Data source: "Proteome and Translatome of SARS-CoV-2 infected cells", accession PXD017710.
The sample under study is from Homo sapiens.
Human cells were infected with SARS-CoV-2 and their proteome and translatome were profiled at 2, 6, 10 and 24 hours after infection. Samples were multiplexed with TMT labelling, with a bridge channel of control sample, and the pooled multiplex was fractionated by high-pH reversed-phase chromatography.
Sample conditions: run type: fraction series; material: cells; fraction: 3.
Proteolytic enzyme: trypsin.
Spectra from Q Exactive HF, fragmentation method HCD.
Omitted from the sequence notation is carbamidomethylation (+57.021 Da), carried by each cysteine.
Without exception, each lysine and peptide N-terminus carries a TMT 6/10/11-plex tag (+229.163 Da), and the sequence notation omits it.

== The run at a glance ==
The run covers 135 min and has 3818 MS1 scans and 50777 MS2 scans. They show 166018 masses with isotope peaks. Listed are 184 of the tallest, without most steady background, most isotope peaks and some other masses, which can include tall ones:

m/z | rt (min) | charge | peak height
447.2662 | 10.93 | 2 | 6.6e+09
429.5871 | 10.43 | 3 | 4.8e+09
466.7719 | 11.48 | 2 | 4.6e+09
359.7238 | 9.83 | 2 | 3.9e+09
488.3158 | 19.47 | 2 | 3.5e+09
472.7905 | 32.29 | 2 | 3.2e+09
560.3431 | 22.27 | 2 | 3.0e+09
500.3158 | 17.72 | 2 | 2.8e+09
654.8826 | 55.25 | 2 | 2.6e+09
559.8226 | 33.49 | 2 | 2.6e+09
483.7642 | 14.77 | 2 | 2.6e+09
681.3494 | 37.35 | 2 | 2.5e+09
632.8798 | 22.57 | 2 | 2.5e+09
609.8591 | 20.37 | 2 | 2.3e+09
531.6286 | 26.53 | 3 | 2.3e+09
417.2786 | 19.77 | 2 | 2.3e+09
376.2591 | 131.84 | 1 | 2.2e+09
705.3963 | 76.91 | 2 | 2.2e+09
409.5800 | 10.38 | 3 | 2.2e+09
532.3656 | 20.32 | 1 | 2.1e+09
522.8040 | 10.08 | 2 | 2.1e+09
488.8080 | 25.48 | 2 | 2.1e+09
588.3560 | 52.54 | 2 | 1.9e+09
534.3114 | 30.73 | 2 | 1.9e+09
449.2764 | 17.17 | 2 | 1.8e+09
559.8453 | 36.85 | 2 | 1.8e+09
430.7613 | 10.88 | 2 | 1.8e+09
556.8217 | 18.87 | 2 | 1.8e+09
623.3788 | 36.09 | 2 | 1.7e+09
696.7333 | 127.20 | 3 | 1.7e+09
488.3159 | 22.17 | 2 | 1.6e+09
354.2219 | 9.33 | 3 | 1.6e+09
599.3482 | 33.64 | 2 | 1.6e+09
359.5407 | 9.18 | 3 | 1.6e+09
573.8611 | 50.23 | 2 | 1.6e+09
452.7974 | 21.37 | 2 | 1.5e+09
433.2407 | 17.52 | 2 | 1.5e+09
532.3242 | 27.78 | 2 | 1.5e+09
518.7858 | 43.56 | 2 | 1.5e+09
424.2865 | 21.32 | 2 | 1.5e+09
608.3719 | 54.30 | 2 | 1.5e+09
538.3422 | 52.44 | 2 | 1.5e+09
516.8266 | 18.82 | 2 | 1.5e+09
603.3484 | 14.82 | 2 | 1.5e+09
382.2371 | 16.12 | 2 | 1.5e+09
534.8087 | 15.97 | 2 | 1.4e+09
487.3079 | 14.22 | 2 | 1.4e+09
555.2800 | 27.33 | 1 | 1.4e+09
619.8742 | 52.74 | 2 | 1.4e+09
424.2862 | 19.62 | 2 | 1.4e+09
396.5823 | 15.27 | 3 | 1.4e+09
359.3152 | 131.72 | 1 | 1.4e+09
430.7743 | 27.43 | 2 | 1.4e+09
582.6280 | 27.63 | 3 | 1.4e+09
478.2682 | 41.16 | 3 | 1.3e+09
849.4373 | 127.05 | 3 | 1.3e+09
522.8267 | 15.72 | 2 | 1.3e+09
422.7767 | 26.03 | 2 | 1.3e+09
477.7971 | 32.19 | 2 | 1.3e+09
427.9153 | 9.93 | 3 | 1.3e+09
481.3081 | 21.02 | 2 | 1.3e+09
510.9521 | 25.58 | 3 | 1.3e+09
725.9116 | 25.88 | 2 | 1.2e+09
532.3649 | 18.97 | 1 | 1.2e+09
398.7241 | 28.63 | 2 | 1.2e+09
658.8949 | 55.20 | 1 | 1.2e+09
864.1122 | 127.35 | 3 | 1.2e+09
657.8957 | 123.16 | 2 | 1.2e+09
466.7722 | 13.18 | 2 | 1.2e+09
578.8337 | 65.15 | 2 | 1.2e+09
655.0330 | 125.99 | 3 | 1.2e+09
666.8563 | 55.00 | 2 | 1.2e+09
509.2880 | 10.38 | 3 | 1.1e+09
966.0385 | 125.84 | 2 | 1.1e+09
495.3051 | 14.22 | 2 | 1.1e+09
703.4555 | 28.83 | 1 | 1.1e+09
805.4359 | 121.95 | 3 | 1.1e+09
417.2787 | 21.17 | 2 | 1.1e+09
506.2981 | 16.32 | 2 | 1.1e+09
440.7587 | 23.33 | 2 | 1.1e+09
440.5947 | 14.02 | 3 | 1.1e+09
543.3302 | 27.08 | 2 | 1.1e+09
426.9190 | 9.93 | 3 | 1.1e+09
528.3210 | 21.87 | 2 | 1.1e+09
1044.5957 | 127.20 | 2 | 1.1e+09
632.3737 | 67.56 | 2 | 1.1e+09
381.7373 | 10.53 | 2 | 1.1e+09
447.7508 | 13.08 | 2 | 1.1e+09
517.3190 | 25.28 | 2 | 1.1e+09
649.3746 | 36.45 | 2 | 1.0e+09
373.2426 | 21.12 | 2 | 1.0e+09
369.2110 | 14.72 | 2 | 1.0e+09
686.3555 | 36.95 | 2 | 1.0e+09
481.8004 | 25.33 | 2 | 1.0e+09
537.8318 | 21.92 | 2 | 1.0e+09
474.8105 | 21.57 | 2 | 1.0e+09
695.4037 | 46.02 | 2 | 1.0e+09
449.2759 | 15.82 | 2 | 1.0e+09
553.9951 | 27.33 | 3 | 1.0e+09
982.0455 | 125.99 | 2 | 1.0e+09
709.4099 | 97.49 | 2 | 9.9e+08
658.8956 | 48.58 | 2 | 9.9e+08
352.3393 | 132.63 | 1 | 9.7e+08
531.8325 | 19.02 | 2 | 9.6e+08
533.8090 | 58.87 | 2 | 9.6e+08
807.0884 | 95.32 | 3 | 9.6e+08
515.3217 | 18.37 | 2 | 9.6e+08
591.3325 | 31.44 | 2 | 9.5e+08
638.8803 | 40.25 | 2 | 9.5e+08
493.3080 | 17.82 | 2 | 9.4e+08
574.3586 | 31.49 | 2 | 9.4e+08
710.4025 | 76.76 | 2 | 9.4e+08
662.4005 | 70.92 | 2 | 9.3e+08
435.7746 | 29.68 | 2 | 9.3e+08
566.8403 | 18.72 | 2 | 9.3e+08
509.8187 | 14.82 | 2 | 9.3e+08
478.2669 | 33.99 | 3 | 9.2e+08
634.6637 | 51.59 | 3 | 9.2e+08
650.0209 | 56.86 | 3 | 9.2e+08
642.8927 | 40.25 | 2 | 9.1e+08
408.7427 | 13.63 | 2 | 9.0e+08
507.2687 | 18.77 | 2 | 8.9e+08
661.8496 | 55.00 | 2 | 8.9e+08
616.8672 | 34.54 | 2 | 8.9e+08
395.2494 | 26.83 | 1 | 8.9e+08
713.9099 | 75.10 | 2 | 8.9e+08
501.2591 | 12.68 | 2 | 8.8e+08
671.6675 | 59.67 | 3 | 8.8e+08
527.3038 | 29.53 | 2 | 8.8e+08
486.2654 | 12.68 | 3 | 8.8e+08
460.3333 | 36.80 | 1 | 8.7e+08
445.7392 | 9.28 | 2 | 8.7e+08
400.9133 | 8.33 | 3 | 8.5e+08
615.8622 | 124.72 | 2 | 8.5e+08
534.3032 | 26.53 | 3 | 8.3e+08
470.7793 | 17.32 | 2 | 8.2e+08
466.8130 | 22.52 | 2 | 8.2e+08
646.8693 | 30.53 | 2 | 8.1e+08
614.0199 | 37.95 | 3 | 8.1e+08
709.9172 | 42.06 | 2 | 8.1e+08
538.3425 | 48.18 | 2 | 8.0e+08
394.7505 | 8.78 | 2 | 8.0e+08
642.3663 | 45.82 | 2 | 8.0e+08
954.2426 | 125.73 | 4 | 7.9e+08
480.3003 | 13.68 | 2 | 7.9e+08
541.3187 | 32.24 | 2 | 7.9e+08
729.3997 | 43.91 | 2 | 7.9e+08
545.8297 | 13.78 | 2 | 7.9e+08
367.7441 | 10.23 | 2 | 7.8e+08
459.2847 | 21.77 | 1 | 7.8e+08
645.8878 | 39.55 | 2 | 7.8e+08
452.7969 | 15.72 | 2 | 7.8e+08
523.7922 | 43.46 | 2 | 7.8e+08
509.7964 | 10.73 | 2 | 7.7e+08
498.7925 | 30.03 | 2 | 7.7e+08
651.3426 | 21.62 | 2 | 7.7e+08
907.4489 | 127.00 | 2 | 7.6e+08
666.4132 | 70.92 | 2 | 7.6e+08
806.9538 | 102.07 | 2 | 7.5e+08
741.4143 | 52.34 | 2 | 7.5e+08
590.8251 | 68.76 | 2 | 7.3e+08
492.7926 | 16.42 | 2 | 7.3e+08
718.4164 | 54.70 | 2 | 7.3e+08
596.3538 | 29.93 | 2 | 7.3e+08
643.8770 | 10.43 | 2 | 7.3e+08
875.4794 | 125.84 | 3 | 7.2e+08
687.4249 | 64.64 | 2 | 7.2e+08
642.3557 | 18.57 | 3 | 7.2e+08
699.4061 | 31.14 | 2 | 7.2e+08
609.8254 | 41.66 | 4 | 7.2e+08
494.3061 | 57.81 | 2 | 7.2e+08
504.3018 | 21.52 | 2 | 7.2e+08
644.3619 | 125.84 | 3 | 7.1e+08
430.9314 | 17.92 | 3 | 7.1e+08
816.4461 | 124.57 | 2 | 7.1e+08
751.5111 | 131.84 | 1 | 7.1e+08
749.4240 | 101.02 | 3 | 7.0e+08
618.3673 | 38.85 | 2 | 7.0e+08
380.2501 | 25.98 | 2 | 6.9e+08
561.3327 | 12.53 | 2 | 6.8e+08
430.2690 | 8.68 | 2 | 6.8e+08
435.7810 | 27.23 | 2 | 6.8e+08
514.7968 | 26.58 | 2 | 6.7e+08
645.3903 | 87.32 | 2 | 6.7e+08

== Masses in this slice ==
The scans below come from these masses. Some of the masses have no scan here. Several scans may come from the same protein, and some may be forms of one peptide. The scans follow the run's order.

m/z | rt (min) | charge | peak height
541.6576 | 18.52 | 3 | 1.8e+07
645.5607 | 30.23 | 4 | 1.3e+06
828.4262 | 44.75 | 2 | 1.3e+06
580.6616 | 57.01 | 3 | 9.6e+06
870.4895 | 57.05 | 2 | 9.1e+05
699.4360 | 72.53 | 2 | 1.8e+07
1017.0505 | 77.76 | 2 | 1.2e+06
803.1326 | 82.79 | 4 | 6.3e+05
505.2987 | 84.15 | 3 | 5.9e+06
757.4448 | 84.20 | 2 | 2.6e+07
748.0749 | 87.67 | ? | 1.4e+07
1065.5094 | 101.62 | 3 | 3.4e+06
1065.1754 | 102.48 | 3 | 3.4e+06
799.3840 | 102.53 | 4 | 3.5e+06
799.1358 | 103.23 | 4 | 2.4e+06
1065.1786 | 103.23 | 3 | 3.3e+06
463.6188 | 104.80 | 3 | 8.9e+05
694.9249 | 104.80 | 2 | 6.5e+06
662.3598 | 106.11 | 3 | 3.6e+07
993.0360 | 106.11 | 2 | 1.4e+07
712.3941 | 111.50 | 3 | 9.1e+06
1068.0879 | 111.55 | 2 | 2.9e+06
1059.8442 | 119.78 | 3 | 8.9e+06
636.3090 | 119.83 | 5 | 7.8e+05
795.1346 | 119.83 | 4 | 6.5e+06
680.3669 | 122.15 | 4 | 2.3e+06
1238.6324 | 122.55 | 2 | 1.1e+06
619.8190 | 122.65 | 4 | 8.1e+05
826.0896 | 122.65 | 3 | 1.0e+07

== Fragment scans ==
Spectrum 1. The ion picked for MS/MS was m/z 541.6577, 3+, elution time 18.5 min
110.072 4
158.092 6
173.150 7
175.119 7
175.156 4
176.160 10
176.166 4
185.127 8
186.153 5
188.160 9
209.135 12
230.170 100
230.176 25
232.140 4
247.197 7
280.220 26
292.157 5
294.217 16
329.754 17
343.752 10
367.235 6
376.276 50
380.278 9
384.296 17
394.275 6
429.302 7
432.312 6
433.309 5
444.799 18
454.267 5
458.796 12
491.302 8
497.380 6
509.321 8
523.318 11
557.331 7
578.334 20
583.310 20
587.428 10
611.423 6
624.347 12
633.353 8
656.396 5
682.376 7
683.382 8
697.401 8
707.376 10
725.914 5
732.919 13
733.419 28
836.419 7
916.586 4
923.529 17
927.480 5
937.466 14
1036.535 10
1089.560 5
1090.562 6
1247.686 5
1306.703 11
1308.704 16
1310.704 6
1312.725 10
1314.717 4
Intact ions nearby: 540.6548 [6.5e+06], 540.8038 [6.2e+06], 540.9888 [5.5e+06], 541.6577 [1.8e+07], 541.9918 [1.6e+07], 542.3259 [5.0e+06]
Possible peptides:
1. KVTEESDK (very strong)
From: Dystonin (DST, Q03001)
What each peak is: intact tag = 230.170, b1^2 = 294.217, b2^2 = 343.752, y1 = 376.276, b3^2 = 394.275, b4^2 = 458.796, y2 = 491.302, b5^2 = 523.318, y3 = 578.334, b1 = 587.428, b7^2 = 624.347, y4 = 707.376, y5 = 836.419, b4 = 916.586, y6 = 937.466, y7 = 1036.535, b7 = 1247.686

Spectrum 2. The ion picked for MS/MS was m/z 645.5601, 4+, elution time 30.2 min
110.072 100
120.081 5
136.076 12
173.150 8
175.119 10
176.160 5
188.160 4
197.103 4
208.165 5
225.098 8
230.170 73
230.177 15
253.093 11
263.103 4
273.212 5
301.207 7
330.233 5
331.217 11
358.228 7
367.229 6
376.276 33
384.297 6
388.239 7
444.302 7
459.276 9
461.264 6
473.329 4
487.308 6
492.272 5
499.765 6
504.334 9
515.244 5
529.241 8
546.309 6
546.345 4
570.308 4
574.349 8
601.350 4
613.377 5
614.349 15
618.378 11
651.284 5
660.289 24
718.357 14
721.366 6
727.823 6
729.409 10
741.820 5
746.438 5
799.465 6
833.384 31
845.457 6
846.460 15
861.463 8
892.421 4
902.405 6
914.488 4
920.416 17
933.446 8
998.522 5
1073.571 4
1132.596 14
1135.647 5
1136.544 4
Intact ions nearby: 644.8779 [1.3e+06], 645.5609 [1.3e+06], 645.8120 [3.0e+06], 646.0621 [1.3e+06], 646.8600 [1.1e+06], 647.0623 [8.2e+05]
Possible peptides:
1. ASASGDDSHFDYVHDQNQK (very strong)
From: Isoform 2 of Band 4.1-like protein 4B (EPB41L4B, Q9H329-2)
What each peak is: imm(H) = 110.072, imm(F) = 120.081, imm(Y) = 136.076, internal SH-CO = 197.103, internal SH = 225.098, intact tag = 230.170, internal HD = 253.093, internal FD = 263.103, a1 = 273.212, b1 = 301.207, y1 = 376.276, b2 = 388.239, b3 = 459.276, y2-NH3 = 487.308, y6^2 = 499.765, y2 = 504.334, b9^2 = 529.241, b4 = 546.309, y3-NH3 = 601.350, y3 = 618.378, b11-H2O^2 = 651.284, b11^2 = 660.289, b6 = 718.357, y4-NH3 = 729.409, b12^2 = 741.820, y4 = 746.438, b7 = 833.384, y5 = 861.463, a8 = 892.421, b8-H2O = 902.405, b8 = 920.416, y6 = 998.522

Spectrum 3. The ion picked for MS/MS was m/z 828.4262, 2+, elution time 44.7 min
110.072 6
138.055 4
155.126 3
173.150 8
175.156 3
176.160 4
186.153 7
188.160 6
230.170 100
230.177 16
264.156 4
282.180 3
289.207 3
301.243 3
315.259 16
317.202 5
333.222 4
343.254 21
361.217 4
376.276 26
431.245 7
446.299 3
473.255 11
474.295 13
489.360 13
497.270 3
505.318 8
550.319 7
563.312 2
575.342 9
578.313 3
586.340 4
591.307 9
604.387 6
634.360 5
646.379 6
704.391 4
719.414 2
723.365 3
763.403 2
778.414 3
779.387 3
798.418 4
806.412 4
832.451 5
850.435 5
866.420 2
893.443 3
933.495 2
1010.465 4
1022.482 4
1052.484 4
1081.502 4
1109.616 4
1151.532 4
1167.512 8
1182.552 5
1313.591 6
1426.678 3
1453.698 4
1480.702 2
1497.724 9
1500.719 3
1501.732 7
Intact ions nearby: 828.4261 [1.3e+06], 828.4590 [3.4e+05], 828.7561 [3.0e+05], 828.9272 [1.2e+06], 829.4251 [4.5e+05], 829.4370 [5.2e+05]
Possible peptides:
1. IMTACSEEEK (very strong)
From: Dystonin (DST, Q03001)
What each peak is: intact tag = 230.170, a1 = 315.259, b1 = 343.254, y1 = 376.276, a2 = 446.299, b2 = 474.295, y2 = 505.318, b3 = 575.342, y3 = 634.360, b4 = 646.379, y4 = 763.403, a5 = 778.414, b5 = 806.412, y5 = 850.435, b6 = 893.443, y6 = 1010.465, b7 = 1022.482, y7 = 1081.502, b8 = 1151.532, y8 = 1182.552, y9 = 1313.591
Probably co-isolated: SNFSNSADDIK, 2+, precursor 828.43. Ions: b2 = 431.245, y2 = 489.360, b3 = 578.313, y3 = 604.387, y4 = 719.414, b5 = 779.387, b6 = 866.420, b8 = 1052.484, b9 = 1167.512

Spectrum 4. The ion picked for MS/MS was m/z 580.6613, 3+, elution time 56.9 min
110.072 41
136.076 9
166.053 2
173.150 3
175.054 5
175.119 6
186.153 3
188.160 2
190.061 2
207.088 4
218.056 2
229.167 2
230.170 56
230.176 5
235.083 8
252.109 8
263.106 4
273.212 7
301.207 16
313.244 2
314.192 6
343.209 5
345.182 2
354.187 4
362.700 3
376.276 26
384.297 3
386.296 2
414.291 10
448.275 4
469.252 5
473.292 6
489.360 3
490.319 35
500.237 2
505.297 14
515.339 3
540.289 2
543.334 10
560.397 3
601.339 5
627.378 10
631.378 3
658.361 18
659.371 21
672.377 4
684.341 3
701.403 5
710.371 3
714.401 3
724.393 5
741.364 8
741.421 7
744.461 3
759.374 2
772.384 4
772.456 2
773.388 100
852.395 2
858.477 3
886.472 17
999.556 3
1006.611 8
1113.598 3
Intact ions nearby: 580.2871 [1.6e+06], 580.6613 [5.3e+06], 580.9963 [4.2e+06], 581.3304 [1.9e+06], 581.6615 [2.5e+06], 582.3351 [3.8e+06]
Possible peptides:
1. ALEDDIINHNK (very strong)
From: Dystonin (DST, Q03001)
What each peak is: imm(H) = 110.072, intact tag = 230.170, internal NH = 252.109, a1 = 273.212, b1 = 301.207, y3^2 = 314.192, y4-NH3^2 = 362.700, y1 = 376.276, a2 = 386.296, b2 = 414.291, y2-NH3 = 473.292, y2 = 490.319, a3 = 515.339, b3 = 543.334, y3 = 627.378, b4 = 658.361, y4-NH3 = 724.393, y4 = 741.421, b5 = 773.388, a6 = 858.477, b6 = 886.472, b7 = 999.556, b8 = 1113.598

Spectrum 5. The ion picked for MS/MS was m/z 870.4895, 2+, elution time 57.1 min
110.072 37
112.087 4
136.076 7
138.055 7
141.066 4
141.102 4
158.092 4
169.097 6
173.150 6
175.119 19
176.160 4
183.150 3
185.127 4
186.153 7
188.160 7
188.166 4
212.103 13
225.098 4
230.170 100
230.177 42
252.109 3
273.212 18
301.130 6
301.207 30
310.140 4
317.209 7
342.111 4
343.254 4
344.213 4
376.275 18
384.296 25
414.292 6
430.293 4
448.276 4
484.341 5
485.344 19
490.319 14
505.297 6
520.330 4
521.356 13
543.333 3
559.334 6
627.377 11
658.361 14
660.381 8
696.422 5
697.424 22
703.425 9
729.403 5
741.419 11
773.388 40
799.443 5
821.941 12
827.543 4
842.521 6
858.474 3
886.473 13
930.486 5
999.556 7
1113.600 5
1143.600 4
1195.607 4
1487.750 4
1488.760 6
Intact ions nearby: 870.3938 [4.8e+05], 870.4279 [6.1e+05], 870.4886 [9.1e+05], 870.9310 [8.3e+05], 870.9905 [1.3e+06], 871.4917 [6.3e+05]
Same neutral mass as scan 4, at another charge and at about the same time. The peaks in common include scan 4's b5, b6, b7, b8, y1, y2, y3 and y4.
Possible peptides:
1. ALEDDIINHNK (very strong)
From: Dystonin (DST, Q03001)
What each peak is: imm(H) = 110.072, intact tag = 230.170, a1 = 273.212, b1 = 301.207, y1 = 376.275, b2 = 414.292, y2 = 490.319, b3 = 543.333, y3 = 627.377, b4 = 658.361, y4 = 741.419, b5 = 773.388, a6 = 858.474, b6 = 886.473, b7 = 999.556, b8 = 1113.600

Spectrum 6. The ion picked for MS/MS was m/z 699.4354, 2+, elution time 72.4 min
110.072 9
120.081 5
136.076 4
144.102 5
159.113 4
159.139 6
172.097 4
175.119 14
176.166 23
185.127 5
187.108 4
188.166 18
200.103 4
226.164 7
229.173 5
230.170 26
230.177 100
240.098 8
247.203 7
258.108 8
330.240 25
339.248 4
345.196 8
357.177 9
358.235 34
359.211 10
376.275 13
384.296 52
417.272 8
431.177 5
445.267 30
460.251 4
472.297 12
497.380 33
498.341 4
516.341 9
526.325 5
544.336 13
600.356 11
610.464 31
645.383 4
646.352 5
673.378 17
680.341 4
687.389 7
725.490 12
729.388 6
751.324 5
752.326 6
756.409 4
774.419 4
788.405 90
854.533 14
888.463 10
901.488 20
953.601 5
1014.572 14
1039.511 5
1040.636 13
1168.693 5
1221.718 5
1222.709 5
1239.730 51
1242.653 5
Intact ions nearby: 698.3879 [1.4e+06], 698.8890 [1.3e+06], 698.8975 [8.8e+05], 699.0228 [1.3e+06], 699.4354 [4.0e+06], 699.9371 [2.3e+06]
Possible peptides: not identified

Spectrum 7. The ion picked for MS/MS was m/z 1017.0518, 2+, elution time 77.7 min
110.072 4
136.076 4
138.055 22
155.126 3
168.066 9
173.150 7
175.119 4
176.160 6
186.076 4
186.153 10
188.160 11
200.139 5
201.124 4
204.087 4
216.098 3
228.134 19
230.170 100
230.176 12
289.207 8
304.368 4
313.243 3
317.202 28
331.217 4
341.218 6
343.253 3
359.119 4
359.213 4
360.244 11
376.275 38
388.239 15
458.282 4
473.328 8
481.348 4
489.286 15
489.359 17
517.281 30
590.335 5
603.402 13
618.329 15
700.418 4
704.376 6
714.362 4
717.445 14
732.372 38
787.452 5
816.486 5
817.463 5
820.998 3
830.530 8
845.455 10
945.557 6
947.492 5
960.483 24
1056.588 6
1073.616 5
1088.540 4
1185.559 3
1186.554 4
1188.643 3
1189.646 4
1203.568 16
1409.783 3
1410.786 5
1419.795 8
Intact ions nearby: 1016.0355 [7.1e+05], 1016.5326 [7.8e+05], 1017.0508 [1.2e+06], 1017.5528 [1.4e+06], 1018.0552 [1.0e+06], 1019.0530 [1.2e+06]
Possible peptides:
1. SAETNIDQDINNLK (very strong)
From: Dystonin (DST, Q03001)
What each peak is: internal NI-CO = 200.139, internal TN = 216.098, internal NI = 228.134, intact tag = 230.170, a1 = 289.207, b1 = 317.202, internal DQD = 359.119, a2 = 360.244, y1 = 376.275, b2 = 388.239, a3 = 489.286, y2 = 489.359, b3 = 517.281, a4 = 590.335, y3 = 603.402, b4 = 618.329, y4-NH3 = 700.418, a5 = 704.376, b5-H2O = 714.362, y4 = 717.445, b5 = 732.372, a6 = 817.463, y5 = 830.530, b6 = 845.455, y6 = 945.557, b7 = 960.483, y7-NH3 = 1056.588, y7 = 1073.616, b8 = 1088.540, b9-H2O = 1185.559, b9-H2O M+1 = 1186.554, y8 = 1188.643, y8 M+1 = 1189.646, b9 = 1203.568

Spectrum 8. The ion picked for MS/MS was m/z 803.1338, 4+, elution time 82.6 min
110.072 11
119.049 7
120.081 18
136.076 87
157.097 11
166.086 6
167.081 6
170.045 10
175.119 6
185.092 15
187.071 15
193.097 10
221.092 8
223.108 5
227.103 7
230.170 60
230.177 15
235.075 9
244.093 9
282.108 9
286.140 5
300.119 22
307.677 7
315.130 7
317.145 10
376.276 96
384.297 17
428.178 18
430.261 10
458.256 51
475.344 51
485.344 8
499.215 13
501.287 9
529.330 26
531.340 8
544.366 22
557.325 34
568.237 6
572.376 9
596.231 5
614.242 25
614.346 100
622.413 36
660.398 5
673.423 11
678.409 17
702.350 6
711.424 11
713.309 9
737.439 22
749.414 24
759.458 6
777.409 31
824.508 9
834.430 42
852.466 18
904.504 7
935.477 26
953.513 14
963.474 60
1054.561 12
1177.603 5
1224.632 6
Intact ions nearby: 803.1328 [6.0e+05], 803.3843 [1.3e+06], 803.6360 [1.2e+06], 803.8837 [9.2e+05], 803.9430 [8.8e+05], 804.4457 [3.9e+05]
Possible peptides:
1. GGNVGYGEPSDQADVVM(ox)SM(ox)TTDDFVK (very strong)
From: Hydroxysteroid dehydrogenase-like protein 2 (HSDL2, Q6YN16)
What each peak is: imm(F) = 120.081, imm(Y) = 136.076, internal VG = 157.097, internal PS-H2O = 167.081, internal PS = 185.092, internal GE = 187.071, internal GY-CO = 193.097, internal GY = 221.092, internal EP = 227.103, intact tag = 230.170, internal M(ox)S = 235.075, internal DQ = 244.093, internal PSD-H2O = 282.108, internal ADV = 286.140, internal PSD = 300.119, internal DQA = 315.130, y1 = 376.276, internal PSDQ = 428.178, a3 = 430.261, b3 = 458.256, y2 = 475.344, internal PSDQA = 499.215, a4 = 529.330, b4 = 557.325, internal PSDQAD = 614.242, b5 = 614.346, y3 = 622.413, y4 = 737.439, a6 = 749.414, b6 = 777.409, b7 = 834.430, y5 = 852.466, a8 = 935.477, y6 = 953.513, b8 = 963.474, y7 = 1054.561, y9-CH4SO = 1224.632

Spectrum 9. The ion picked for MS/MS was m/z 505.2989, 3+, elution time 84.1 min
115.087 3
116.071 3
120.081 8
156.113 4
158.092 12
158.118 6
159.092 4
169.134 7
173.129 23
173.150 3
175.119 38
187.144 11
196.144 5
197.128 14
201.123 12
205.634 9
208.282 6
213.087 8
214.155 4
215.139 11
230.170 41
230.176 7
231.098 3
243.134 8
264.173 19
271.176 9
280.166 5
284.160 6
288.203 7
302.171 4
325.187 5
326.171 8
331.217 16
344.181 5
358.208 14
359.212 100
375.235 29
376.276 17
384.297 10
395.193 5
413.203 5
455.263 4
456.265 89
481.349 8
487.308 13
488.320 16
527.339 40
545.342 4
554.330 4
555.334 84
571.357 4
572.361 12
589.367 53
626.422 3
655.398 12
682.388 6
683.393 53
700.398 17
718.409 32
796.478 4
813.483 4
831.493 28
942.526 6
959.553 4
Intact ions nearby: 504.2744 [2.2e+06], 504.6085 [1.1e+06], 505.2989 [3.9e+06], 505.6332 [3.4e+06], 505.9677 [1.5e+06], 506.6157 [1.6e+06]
Possible peptides:
1. EPVQLETLSIR (very strong)
From: Small nuclear ribonucleoprotein Sm D1 (SNRPD1, P62314)
What each peak is: y1-NH3 = 158.092, internal PV-CO = 169.134, internal LS-CO = 173.129, y1 = 175.119, internal TL-CO = 187.144, internal PV = 197.128, internal LS = 201.123, internal ET-H2O = 213.087, internal TL = 215.139, intact tag = 230.170, internal ET = 231.098, internal LE = 243.134, y2-NH3 = 271.176, internal TLS-H2O = 284.160, y2 = 288.203, internal TLS = 302.171, internal PVQ = 325.187, internal LET-H2O = 326.171, a1 = 331.217, internal LET = 344.181, y3-NH3 = 358.208, b1 = 359.212, y3 = 375.235, b2 = 456.265, y4 = 488.320, a3 = 527.339, b3 = 555.334, y5-H2O = 571.357, y5 = 589.367, a4 = 655.398, b4 = 683.393, y6-H2O = 700.398, y6 = 718.409, b5 = 796.478, y7-H2O = 813.483, y7 = 831.493, y8-NH3 = 942.526, y8 = 959.553

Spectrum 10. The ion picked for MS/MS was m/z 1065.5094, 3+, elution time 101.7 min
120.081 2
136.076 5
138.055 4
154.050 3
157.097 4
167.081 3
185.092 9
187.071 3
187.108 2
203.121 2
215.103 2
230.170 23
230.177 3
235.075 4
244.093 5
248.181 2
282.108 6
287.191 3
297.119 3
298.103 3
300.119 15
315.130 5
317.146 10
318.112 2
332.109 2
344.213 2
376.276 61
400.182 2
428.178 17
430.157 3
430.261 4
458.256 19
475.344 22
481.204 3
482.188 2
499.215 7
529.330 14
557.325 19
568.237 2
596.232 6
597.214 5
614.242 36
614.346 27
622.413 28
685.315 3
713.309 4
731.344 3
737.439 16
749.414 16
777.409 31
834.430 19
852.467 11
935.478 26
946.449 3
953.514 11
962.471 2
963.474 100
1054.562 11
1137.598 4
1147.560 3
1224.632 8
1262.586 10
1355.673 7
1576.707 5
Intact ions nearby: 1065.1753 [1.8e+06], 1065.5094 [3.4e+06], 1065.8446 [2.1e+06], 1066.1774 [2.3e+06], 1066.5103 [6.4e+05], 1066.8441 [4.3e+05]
Possible peptides:
1. GGNVGYGEPSDQADVVM(ox)SMTTDDFVK at M+1 (weak)
2. GGNVGYGEPSDQADVVMSM(ox)TTDDFVK at M+1 (weak)
From: Hydroxysteroid dehydrogenase-like protein 2 (HSDL2, Q6YN16)
What each peak is for the leading candidate: imm(F) = 120.081, imm(Y) = 136.076, internal VG = 157.097, internal PS-H2O = 167.081, internal PS = 185.092, internal GE = 187.071, internal DV-CO = 187.108, internal DV = 215.103, intact tag = 230.170, internal M(ox)S = 235.075, internal DQ = 244.093, internal PSD-H2O = 282.108, b1 = 287.191, internal PSD = 300.119, internal DQA = 315.130, internal TDD = 332.109, b2 = 344.213, y1 = 376.276, internal PSDQ = 428.178, internal DQAD = 430.157, a3 = 430.261, b3 = 458.256, y2 = 475.344, internal PSDQA = 499.215, a4 = 529.330, b4 = 557.325, internal PSDQAD = 614.242, b5 = 614.346, y3 = 622.413, y4 = 737.439, a6 = 749.414, b6 = 777.409, b7 = 834.430, y5 = 852.467, a8 = 935.478, b8-NH3 = 946.449, y6 = 953.514, b8 = 963.474, y7 = 1054.562, b10 = 1147.560, b11 = 1262.586, y10-CH4SO = 1355.673, b14 = 1576.707

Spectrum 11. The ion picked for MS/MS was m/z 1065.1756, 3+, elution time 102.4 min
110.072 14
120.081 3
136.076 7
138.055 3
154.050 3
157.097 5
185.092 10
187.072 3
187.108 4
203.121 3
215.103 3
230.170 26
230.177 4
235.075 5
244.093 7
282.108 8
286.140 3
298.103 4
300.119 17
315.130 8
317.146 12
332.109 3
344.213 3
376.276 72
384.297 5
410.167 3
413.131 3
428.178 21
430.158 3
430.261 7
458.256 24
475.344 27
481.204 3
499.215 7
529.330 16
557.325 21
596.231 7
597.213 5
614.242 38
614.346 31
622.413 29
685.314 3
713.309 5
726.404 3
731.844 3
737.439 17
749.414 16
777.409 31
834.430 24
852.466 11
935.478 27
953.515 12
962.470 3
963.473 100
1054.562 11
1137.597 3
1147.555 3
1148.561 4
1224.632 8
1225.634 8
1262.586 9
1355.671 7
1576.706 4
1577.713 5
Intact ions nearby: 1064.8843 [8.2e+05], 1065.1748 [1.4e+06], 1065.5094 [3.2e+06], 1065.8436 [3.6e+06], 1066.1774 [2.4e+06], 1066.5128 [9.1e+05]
Compared with scan 8, the neutral mass is about 16.00 Da lighter. The peaks in common include that scan's b8, y1, y2, y3, y4, y5, y6 and y7.
Possible peptides:
1. GGNVGYGEPSDQADVVM(ox)SMTTDDFVK (weak)
2. GGNVGYGEPSDQADVVMSM(ox)TTDDFVK (weak)
From: Hydroxysteroid dehydrogenase-like protein 2 (HSDL2, Q6YN16)
What each peak is for the leading candidate: imm(F) = 120.081, imm(Y) = 136.076, internal VG = 157.097, internal PS = 185.092, internal GE = 187.072, internal DV-CO = 187.108, internal DV = 215.103, intact tag = 230.170, internal M(ox)S = 235.075, internal DQ = 244.093, internal PSD-H2O = 282.108, internal ADV = 286.140, internal PSD = 300.119, internal DQA = 315.130, internal TDD = 332.109, b2 = 344.213, y1 = 376.276, internal PSDQ = 428.178, internal DQAD = 430.158, a3 = 430.261, b3 = 458.256, y2 = 475.344, internal PSDQA = 499.215, a4 = 529.330, b4 = 557.325, internal PSDQAD = 614.242, b5 = 614.346, y3 = 622.413, y4 = 737.439, a6 = 749.414, b6 = 777.409, b7 = 834.430, y5 = 852.466, a8 = 935.478, y6 = 953.515, b8 = 963.473, y7 = 1054.562, b10 = 1147.555, b10 M+1 = 1148.561, b11 = 1262.586, y10-CH4SO = 1355.671, b14 = 1576.706, b14 M+1 = 1577.713

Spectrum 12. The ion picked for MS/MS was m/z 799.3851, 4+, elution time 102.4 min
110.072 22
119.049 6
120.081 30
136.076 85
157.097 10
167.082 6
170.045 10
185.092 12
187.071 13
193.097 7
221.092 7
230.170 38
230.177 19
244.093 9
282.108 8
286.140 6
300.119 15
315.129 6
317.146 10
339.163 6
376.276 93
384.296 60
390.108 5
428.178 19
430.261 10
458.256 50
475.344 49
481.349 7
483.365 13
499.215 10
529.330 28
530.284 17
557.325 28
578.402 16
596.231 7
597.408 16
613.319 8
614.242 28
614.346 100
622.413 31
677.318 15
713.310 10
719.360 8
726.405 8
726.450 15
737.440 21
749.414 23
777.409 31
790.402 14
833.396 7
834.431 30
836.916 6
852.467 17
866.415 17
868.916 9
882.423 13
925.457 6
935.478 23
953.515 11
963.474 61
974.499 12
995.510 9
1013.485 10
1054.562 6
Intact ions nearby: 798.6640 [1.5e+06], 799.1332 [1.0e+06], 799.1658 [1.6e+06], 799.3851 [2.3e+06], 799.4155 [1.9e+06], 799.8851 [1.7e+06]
Possible peptides:
1. GGNVGYGEPSDQADVVMSM(ox)TTDDFVK at M+1 (weak)
2. GGNVGYGEPSDQADVVM(ox)SMTTDDFVK at M+1 (weak)
From: Hydroxysteroid dehydrogenase-like protein 2 (HSDL2, Q6YN16)
What each peak is for the leading candidate: imm(F) = 120.081, imm(Y) = 136.076, internal VG = 157.097, internal PS-H2O = 167.082, internal PS = 185.092, internal GE = 187.071, internal GY-CO = 193.097, internal GY = 221.092, intact tag = 230.170, internal DQ = 244.093, internal PSD-H2O = 282.108, internal ADV = 286.140, internal PSD = 300.119, internal DQA = 315.129, y1 = 376.276, internal PSDQ = 428.178, a3 = 430.261, b3 = 458.256, y2 = 475.344, internal PSDQA = 499.215, a4 = 529.330, b4 = 557.325, internal PSDQAD = 614.242, b5 = 614.346, y3 = 622.413, y4 = 737.440, a6 = 749.414, b6 = 777.409, b7 = 834.431, y5 = 852.467, a8 = 935.478, y6 = 953.515, b8 = 963.474, y7 = 1054.562

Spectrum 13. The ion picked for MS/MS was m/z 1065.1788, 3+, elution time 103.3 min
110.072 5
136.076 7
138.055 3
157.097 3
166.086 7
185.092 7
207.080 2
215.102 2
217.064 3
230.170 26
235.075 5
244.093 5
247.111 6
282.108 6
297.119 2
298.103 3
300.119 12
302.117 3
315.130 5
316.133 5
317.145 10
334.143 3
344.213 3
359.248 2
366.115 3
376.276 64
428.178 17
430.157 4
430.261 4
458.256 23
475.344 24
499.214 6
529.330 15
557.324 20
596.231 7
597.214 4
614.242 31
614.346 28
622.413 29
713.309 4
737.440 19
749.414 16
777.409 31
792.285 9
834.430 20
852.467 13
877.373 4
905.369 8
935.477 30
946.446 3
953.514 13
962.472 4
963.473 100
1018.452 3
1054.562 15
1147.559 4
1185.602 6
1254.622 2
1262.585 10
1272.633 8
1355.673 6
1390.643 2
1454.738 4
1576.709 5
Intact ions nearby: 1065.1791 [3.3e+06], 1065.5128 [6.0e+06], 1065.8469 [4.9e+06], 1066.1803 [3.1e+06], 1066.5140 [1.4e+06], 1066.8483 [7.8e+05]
Against scan 8, the neutral mass is about 15.99 Da lighter. The peaks in common include scan 8's b8, y1, y2, y3, y4, y5, y6 and y7.
Possible peptides:
1. GGNVGYGEPSDQADVVM(ox)SMTTDDFVK (very strong)
From: Hydroxysteroid dehydrogenase-like protein 2 (HSDL2, Q6YN16)
What each peak is: imm(Y) = 136.076, internal VG = 157.097, internal PS = 185.092, internal M(ox)S-CO = 207.080, internal DV = 215.102, internal M(ox)S-H2O = 217.064, intact tag = 230.170, internal M(ox)S = 235.075, internal DQ = 244.093, internal VM(ox) = 247.111, internal PSD-H2O = 282.108, internal PSD = 300.119, internal DQA = 315.130, internal VM(ox)S-H2O = 316.133, internal VM(ox)S = 334.143, b2 = 344.213, y1-NH3 = 359.248, internal M(ox)SM = 366.115, y1 = 376.276, internal PSDQ = 428.178, internal DQAD = 430.157, a3 = 430.261, b3 = 458.256, y2 = 475.344, internal PSDQA = 499.214, a4 = 529.330, b4 = 557.324, internal PSDQAD = 614.242, b5 = 614.346, y3 = 622.413, y4 = 737.440, a6 = 749.414, b6 = 777.409, b7 = 834.430, y5 = 852.467, a8 = 935.477, b8-NH3 = 946.446, y6 = 953.514, b8 = 963.473, y7 = 1054.562, b10 = 1147.559, y8 = 1185.602, y9-H2O = 1254.622, b11 = 1262.585, y9 = 1272.633, y10-CH4SO = 1355.673, b12 = 1390.643, y11-CH4SO = 1454.738, b14 = 1576.709

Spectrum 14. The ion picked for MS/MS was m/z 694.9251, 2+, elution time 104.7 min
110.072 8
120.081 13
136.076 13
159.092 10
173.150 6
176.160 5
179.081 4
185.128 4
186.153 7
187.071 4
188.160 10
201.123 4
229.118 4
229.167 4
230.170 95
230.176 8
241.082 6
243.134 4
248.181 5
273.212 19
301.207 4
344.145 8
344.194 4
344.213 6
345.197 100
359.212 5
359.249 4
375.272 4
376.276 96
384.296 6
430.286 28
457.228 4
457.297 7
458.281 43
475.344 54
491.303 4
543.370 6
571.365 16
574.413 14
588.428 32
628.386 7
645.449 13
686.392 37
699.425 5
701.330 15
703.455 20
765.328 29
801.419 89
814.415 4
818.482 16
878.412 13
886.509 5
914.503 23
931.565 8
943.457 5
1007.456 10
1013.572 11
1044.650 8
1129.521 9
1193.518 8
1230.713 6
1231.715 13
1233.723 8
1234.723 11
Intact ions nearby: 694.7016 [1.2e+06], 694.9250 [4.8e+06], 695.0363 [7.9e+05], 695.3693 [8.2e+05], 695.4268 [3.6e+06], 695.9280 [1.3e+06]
Possible peptides:
1. DIIDDLVK (very strong)
From: Dystonin (DST, Q03001)
What each peak is: internal ID-CO = 201.123, internal ID = 229.118, intact tag = 230.170, internal IDD = 344.145, b1 = 345.197, y1-NH3 = 359.249, y1 = 376.276, a2 = 430.286, internal IIDD = 457.228, b2 = 458.281, y2 = 475.344, a3 = 543.370, b3 = 571.365, y3 = 588.428, b4 = 686.392, y4 = 703.455, b5 = 801.419, y5 = 818.482, a6 = 886.509, b6 = 914.503, y6 = 931.565, b7 = 1013.572, y7 = 1044.650
Probably co-isolated: EM(ox)SGDLEEGMLAVVK, 3+, precursor 694.70. Ions: y3 = 574.413, y4 = 645.449, b5 = 765.328, b6 = 878.412, b7 = 1007.456, b9 = 1193.518

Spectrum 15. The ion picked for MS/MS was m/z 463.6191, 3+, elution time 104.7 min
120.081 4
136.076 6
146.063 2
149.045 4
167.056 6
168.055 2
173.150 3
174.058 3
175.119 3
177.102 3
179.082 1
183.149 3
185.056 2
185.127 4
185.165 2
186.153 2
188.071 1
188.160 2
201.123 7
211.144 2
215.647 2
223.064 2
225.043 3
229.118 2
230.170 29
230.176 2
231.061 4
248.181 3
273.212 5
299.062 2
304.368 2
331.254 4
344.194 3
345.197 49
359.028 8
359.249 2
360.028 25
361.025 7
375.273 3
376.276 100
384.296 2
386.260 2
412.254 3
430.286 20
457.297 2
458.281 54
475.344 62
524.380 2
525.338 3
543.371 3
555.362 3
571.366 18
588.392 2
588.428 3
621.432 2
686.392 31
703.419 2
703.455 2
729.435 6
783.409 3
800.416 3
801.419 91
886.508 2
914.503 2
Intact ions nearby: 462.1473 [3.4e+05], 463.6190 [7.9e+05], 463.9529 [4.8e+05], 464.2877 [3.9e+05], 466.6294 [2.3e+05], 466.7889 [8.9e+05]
Same neutral mass as scan 14, in a different charge state and at about the same time. Recurring here: that scan's b3, b4, b5, b6, y1, y2, y3 and y4.
Possible peptides:
1. DIIDDLVK (very strong)
From: Dystonin (DST, Q03001)
What each peak is: internal ID-CO = 201.123, internal ID = 229.118, intact tag = 230.170, internal DD = 231.061, b1 = 345.197, y1-NH3 = 359.249, y1 = 376.276, a2 = 430.286, b2 = 458.281, y2 = 475.344, a3 = 543.371, b3 = 571.366, y3 = 588.428, b4 = 686.392, y4 = 703.455, b5-H2O = 783.409, b5 = 801.419, a6 = 886.508, b6 = 914.503

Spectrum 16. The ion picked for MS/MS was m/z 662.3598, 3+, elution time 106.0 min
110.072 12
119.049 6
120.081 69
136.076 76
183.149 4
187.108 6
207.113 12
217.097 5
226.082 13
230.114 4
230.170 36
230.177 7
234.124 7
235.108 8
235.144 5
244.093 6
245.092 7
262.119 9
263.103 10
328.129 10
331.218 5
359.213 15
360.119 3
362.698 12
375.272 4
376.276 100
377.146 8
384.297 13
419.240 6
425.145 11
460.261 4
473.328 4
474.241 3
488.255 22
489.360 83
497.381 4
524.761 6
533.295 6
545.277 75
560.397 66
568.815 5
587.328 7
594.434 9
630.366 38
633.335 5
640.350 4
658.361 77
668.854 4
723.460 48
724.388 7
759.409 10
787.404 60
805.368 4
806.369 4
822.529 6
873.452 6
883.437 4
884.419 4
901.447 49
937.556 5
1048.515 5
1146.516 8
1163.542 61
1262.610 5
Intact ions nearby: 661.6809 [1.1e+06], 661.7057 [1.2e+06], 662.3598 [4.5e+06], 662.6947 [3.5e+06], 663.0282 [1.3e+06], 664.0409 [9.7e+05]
Possible peptides:
1. EEGIENFDVYAIK (very strong)
From: Hydroxysteroid dehydrogenase-like protein 2 (HSDL2, Q6YN16)
What each peak is: imm(F) = 120.081, imm(Y) = 136.076, internal YA-CO = 207.113, internal EN-H2O = 226.082, intact tag = 230.170, internal NF-CO = 234.124, internal YA = 235.108, internal EN = 244.093, internal NF = 262.119, internal FD = 263.103, a1 = 331.218, b1 = 359.213, y1 = 376.276, internal NFD = 377.146, a2 = 460.261, b2 = 488.255, y2 = 489.360, b3 = 545.277, y3 = 560.397, a4 = 630.366, b4-H2O = 640.350, b4 = 658.361, y4 = 723.460, a5 = 759.409, b5 = 787.404, y5 = 822.529, a6 = 873.452, b6-H2O = 883.437, b6-NH3 = 884.419, b6 = 901.447, y6 = 937.556, b7 = 1048.515, b8-NH3 = 1146.516, b8 = 1163.542, b9 = 1262.610

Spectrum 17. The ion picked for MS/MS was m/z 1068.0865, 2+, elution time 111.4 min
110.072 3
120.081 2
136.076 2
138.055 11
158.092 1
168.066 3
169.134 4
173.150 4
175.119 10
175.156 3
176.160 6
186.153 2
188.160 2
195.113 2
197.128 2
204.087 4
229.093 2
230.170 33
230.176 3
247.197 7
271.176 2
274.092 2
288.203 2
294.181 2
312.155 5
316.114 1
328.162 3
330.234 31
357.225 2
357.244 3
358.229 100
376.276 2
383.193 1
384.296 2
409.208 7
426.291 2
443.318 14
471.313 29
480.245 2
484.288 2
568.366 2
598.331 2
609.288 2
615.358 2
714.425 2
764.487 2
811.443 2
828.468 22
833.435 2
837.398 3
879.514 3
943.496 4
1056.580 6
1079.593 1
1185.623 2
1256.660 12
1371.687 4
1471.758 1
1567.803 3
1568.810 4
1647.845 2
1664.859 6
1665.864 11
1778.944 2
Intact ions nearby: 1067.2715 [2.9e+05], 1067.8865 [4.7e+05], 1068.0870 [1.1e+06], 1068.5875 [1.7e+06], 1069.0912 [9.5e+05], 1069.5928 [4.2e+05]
Possible peptides:
1. QLPPVDAELDNVNNVLR (very strong)
From: Prominin-1 (PROM1, O43490)
What each peak is: y1-NH3 = 158.092, internal PV-CO = 169.134, y1 = 175.119, internal PP = 195.113, internal PV = 197.128, internal NN = 229.093, intact tag = 230.170, y2-NH3 = 271.176, y2 = 288.203, internal PPV = 294.181, internal PVD = 312.155, internal DAE = 316.114, internal NVN = 328.162, a1 = 330.234, b1 = 358.229, internal PVDA = 383.193, internal PPVD = 409.208, a2 = 443.318, b2 = 471.313, internal PPVDA = 480.245, y4-NH3 = 484.288, b3 = 568.366, y5-NH3 = 598.331, internal PPVDAE = 609.288, y5 = 615.358, y6 = 714.425, b5 = 764.487, y7-NH3 = 811.443, y7 = 828.468, b6 = 879.514, y8 = 943.496, y9 = 1056.580, b8 = 1079.593, y10 = 1185.623, y11 = 1256.660, y12 = 1371.687, y14 = 1567.803, y14 M+1 = 1568.810, y15-NH3 = 1647.845, y15 = 1664.859, y15 M+1 = 1665.864

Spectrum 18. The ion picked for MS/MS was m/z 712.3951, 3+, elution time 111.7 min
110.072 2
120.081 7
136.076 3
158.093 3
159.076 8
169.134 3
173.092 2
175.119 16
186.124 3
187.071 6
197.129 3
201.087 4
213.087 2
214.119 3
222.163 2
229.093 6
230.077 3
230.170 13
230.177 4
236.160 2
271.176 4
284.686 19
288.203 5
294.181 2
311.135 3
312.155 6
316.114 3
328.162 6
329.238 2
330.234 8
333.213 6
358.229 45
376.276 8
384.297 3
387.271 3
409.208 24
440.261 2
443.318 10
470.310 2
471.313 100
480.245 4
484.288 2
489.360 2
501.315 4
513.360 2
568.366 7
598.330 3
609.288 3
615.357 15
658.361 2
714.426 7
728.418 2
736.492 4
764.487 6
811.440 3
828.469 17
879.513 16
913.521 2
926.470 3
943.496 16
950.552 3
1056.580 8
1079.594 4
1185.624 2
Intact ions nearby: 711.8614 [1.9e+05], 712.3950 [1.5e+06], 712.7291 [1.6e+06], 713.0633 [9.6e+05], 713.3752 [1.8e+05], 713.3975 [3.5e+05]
Same neutral mass as scan 17, in a different charge state and at about the same time. The peaks in common include that scan's y1, y2, y5, y6, y7, y8, y9 and y10.
Possible peptides:
1. QLPPVDAELDNVNNVLR (very strong)
From: Prominin-1 (PROM1, O43490)
What each peak is: y1-NH3 = 158.093, internal DA-CO = 159.076, internal PV-CO = 169.134, internal AE-CO = 173.092, y1 = 175.119, internal NV-CO = 186.124, internal DA = 187.071, internal PV = 197.129, internal AE = 201.087, internal NV = 214.119, internal NN = 229.093, internal DN = 230.077, intact tag = 230.170, y2-NH3 = 271.176, y2 = 288.203, internal PPV = 294.181, internal PVD = 312.155, internal DAE = 316.114, internal NVN = 328.162, a1 = 330.234, b1 = 358.229, y3 = 387.271, internal PPVD = 409.208, a2 = 443.318, b2 = 471.313, internal PPVDA = 480.245, y4-NH3 = 484.288, y4 = 501.315, b3 = 568.366, y5-NH3 = 598.330, internal PPVDAE = 609.288, y5 = 615.357, y6 = 714.426, a5 = 736.492, b5 = 764.487, y7-NH3 = 811.440, y7 = 828.469, b6 = 879.513, y8-NH3 = 926.470, y8 = 943.496, b7 = 950.552, y9 = 1056.580, b8 = 1079.594, y10 = 1185.624

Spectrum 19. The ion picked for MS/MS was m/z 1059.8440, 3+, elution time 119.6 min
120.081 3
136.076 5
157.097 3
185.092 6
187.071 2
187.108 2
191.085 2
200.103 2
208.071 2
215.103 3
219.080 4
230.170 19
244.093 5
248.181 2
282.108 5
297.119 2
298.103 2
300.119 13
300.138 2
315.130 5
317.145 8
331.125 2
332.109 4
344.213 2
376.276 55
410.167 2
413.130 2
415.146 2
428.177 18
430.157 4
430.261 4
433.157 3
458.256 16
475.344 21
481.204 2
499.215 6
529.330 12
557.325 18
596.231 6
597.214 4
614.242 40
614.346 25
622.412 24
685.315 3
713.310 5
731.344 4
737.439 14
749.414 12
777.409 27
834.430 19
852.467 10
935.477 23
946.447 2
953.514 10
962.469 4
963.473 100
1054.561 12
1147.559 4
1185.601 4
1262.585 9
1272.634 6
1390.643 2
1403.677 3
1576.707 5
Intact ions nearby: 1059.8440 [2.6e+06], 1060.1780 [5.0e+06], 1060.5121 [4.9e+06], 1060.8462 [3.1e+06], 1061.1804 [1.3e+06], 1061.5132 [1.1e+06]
Relative to scan 13, this peptide measures about 16.00 Da lighter. Shared peaks include that scan's y2, y3, y4, y5, y6, y7, y8 and y9.
Possible peptides:
1. GGNVGYGEPSDQADVVMSMTTDDFVK (very strong)
From: Hydroxysteroid dehydrogenase-like protein 2 (HSDL2, Q6YN16)
What each peak is: imm(F) = 120.081, imm(Y) = 136.076, internal VG = 157.097, internal PS = 185.092, internal GE = 187.071, internal DV-CO = 187.108, internal MS-CO = 191.085, internal QA = 200.103, internal DV = 215.103, internal MS = 219.080, intact tag = 230.170, internal DQ = 244.093, internal PSD-H2O = 282.108, internal PSD = 300.119, internal DQA = 315.130, internal SDQ = 331.125, internal TDD = 332.109, b2 = 344.213, y1 = 376.276, internal PSDQ = 428.177, internal DQAD = 430.157, a3 = 430.261, internal TTDD = 433.157, b3 = 458.256, y2 = 475.344, internal PSDQA = 499.215, a4 = 529.330, b4 = 557.325, internal PSDQAD = 614.242, b5 = 614.346, y3 = 622.412, y4 = 737.439, a6 = 749.414, b6 = 777.409, b7 = 834.430, y5 = 852.467, a8 = 935.477, b8-NH3 = 946.447, y6 = 953.514, b8 = 963.473, y7 = 1054.561, b10 = 1147.559, y8 = 1185.601, b11 = 1262.585, y9 = 1272.634, b12 = 1390.643, y10 = 1403.677, b14 = 1576.707

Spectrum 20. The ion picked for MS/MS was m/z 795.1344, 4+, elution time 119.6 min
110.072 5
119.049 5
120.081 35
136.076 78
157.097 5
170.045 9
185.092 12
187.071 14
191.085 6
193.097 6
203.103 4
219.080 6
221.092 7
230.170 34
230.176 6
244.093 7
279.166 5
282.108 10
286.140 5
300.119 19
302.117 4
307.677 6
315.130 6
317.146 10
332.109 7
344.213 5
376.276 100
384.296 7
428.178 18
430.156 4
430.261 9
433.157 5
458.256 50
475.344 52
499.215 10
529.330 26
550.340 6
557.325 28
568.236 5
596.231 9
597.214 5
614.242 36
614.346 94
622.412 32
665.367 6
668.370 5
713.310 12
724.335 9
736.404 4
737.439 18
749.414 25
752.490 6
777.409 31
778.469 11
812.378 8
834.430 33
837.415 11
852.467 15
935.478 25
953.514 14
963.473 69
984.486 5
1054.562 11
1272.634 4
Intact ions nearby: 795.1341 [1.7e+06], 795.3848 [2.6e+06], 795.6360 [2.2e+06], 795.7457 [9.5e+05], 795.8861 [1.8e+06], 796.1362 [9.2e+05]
The same neutral mass as scan 19, at another charge and at about the same time. Recurring here: that scan's y1, y2, y3, y4, y5, y6, y7 and y9.
Possible peptides:
1. GGNVGYGEPSDQADVVMSMTTDDFVK (very strong)
From: Hydroxysteroid dehydrogenase-like protein 2 (HSDL2, Q6YN16)
What each peak is: imm(F) = 120.081, imm(Y) = 136.076, internal VG = 157.097, internal PS = 185.092, internal GE = 187.071, internal MS-CO = 191.085, internal GY-CO = 193.097, internal TT = 203.103, internal MS = 219.080, internal GY = 221.092, intact tag = 230.170, internal DQ = 244.093, internal PSD-H2O = 282.108, internal ADV = 286.140, internal PSD = 300.119, internal DQA = 315.130, internal TDD = 332.109, b2 = 344.213, y1 = 376.276, internal PSDQ = 428.178, internal DQAD = 430.156, a3 = 430.261, internal TTDD = 433.157, b3 = 458.256, y2 = 475.344, internal PSDQA = 499.215, a4 = 529.330, b4 = 557.325, internal PSDQAD = 614.242, b5 = 614.346, y3 = 622.412, y4 = 737.439, a6 = 749.414, b6 = 777.409, b7 = 834.430, y5 = 852.467, a8 = 935.478, y6 = 953.514, b8 = 963.473, y7 = 1054.562, y9 = 1272.634

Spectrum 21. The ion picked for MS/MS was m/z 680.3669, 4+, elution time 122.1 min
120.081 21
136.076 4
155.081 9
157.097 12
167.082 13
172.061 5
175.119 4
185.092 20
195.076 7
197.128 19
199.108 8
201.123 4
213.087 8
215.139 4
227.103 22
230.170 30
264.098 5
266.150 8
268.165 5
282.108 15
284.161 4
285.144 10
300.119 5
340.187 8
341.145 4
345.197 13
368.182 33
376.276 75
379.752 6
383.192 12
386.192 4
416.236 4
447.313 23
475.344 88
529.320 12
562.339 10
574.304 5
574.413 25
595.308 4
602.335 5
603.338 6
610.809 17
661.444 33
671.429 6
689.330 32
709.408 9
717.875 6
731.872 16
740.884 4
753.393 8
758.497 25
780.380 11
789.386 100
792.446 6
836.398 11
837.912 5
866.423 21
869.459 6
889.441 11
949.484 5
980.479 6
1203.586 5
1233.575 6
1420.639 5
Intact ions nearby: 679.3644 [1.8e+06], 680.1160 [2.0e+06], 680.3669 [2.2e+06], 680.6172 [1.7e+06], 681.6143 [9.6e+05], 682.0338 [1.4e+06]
Possible peptides:
1. DTQDFIRDLEDPGIDPSVVK at M+1 (very strong)
From: Dystonin (DST, Q03001)
What each peak is: imm(F) = 120.081, internal PG = 155.081, internal PS-CO = 157.097, internal PS-H2O = 167.082, internal PS = 185.092, internal DP = 213.087, intact tag = 230.170, internal PSV-H2O = 266.150, internal PGI = 268.165, internal DPS-H2O = 282.108, internal PSV = 284.161, internal DPS = 300.119, b1 = 345.197, y1 = 376.276, y5^2 = 379.752, internal DPGI = 383.192, y2 = 475.344, b3 = 574.304, y3 = 574.413, b8^2 = 610.809, y4 = 661.444, b4 = 689.330, b10^2 = 731.872, y5 = 758.497, b11-H2O^2 = 780.380, b11^2 = 789.386, b5 = 836.398, b12^2 = 837.912, b13^2 = 866.423, b6 = 949.484, b15^2 = 980.479, b8-NH3 = 1203.586

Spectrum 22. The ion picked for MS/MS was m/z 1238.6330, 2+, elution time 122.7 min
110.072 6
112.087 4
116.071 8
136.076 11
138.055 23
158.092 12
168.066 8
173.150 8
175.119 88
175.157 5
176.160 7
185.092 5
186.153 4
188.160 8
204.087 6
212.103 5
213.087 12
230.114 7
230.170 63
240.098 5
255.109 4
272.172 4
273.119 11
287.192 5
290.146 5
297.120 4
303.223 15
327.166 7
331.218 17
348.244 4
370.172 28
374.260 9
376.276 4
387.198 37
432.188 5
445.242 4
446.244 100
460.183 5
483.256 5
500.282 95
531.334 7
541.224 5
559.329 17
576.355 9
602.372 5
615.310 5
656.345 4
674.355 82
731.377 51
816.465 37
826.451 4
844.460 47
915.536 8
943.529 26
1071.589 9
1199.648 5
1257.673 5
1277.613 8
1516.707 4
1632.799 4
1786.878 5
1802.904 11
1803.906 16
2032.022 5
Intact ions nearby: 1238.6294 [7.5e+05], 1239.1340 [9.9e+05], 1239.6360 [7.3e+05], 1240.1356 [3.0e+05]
Possible peptides:
1. TDLDGLVQQGYQSLNDIPDR (very strong)
From: Prominin-1 (PROM1, O43490)
What each peak is: imm(R-NH3) = 112.087, imm(Y) = 136.076, y1-NH3 = 158.092, y1 = 175.119, internal PD-CO = 185.092, internal PD = 213.087, intact tag = 230.170, y2-NH3 = 273.119, y2 = 290.146, a1 = 303.223, b1 = 331.218, y3-NH3 = 370.172, y3 = 387.198, b2 = 446.244, y4-NH3 = 483.256, y4 = 500.282, a3 = 531.334, b3 = 559.329, y5 = 615.310, b4-H2O = 656.345, b4 = 674.355, b5 = 731.377, a6 = 816.465, b6-H2O = 826.451, b6 = 844.460, a7 = 915.536, b7 = 943.529, b8 = 1071.589, b9 = 1199.648, y11 = 1277.613, y13-NH3 = 1516.707, y14 = 1632.799, y16 = 1802.904, y16 M+1 = 1803.906

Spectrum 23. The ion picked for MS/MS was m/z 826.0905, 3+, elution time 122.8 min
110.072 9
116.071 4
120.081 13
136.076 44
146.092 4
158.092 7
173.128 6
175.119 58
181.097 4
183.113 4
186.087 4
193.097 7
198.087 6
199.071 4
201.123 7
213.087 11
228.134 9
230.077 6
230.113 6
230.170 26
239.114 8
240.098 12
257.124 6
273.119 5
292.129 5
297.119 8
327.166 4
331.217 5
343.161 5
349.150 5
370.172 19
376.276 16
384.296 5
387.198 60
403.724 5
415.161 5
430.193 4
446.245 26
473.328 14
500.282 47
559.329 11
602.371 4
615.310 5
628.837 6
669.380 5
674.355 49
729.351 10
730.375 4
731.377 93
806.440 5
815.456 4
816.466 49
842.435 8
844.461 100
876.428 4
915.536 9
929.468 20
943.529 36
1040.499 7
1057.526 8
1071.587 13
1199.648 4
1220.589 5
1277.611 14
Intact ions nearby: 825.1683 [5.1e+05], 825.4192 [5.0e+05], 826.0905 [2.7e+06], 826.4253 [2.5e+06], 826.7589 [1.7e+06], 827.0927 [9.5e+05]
Same neutral mass as scan 22, at another charge and at about the same time. The peaks in common include that scan's b7, b8, b9, y1, y3, y4, y5 and y11.
Possible peptides:
1. TDLDGLVQQGYQSLNDIPDR (very strong)
From: Prominin-1 (PROM1, O43490)
What each peak is: imm(Y) = 136.076, y1-NH3 = 158.092, internal SL-CO = 173.128, y1 = 175.119, internal SL-H2O = 183.113, internal QG = 186.087, internal SL = 201.123, internal PD = 213.087, internal VQ = 228.134, internal ND = 230.077, intact tag = 230.170, internal QQ = 257.124, y2-NH3 = 273.119, internal YQ = 292.129, b1 = 331.217, internal LND = 343.161, internal QGY = 349.150, y3-NH3 = 370.172, y3 = 387.198, internal SLND = 430.193, b2 = 446.245, y4 = 500.282, b3 = 559.329, y5 = 615.310, b4 = 674.355, y6 = 729.351, b5 = 731.377, a6 = 816.466, y7 = 842.435, b6 = 844.461, a7 = 915.536, y8 = 929.468, b7 = 943.529, y9-NH3 = 1040.499, y9 = 1057.526, b8 = 1071.587, b9 = 1199.648, y10 = 1220.589, y11 = 1277.611

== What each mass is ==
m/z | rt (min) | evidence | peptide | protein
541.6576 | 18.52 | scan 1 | KVTEESDK | DST
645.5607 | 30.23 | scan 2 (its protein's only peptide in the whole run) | ASASGDDSHFDYVHDQNQK | EPB41L4B (rests on one peptide)
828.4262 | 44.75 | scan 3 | IMTACSEEEK | DST
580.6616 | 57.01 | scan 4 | ALEDDIINHNK | DST
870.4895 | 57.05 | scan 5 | ALEDDIINHNK | DST
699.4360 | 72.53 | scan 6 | unknown | -
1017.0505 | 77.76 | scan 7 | SAETNIDQDINNLK | DST
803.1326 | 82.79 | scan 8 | GGNVGYGEPSDQADVVM(ox)SM(ox)TTDDFVK | HSDL2
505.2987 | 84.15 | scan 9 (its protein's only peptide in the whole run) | EPVQLETLSIR | SNRPD1 (rests on one peptide)
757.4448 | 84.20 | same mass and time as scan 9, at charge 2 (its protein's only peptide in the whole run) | EPVQLETLSIR | SNRPD1 (rests on one peptide)
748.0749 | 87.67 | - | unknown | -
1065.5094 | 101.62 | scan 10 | GGNVGYGEPSDQADVVM(ox)SMTTDDFVK at M+1 (site uncertain) | HSDL2
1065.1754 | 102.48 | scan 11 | GGNVGYGEPSDQADVVM(ox)SMTTDDFVK (site uncertain) | HSDL2
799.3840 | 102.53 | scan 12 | GGNVGYGEPSDQADVVMSM(ox)TTDDFVK at M+1 (site uncertain) | HSDL2
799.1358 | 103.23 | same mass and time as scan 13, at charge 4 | GGNVGYGEPSDQADVVM(ox)SMTTDDFVK | HSDL2
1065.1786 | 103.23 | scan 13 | GGNVGYGEPSDQADVVM(ox)SMTTDDFVK | HSDL2
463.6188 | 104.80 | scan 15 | DIIDDLVK | DST
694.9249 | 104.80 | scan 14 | DIIDDLVK | DST
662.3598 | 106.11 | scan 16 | EEGIENFDVYAIK | HSDL2
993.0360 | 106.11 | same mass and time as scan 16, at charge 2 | EEGIENFDVYAIK | HSDL2
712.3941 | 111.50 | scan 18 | QLPPVDAELDNVNNVLR | PROM1
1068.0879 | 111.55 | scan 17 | QLPPVDAELDNVNNVLR | PROM1
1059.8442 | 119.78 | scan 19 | GGNVGYGEPSDQADVVMSMTTDDFVK | HSDL2
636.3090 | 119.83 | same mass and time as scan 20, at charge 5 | GGNVGYGEPSDQADVVMSMTTDDFVK | HSDL2
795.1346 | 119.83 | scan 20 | GGNVGYGEPSDQADVVMSMTTDDFVK | HSDL2
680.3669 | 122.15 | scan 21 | DTQDFIRDLEDPGIDPSVVK at M+1 | DST
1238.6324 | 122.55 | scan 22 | TDLDGLVQQGYQSLNDIPDR | PROM1
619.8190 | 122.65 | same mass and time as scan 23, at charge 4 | TDLDGLVQQGYQSLNDIPDR | PROM1
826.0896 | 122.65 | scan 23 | TDLDGLVQQGYQSLNDIPDR | PROM1

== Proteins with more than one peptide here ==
- Scans 1, 3, 4, 5, 7, 14, 15 and 21: 6 peptides of Dystonin (DST, Q03001). These scans cover residues 5546-5556, 5883-5890, 5895-5904, 6176-6195, 6337-6344 and 6560-6573 of its 7570 residues.
- Scans 8, 10, 11, 12, 13, 16, 19 and 20: 2 peptides of Hydroxysteroid dehydrogenase-like protein 2 (HSDL2, Q6YN16). These scans cover residues 251-263 and 353-378 of its 418 residues.
- Scans 17, 18, 22 and 23: 2 peptides of Prominin-1 (PROM1, O43490). These scans cover residues 334-370 of its 865 residues.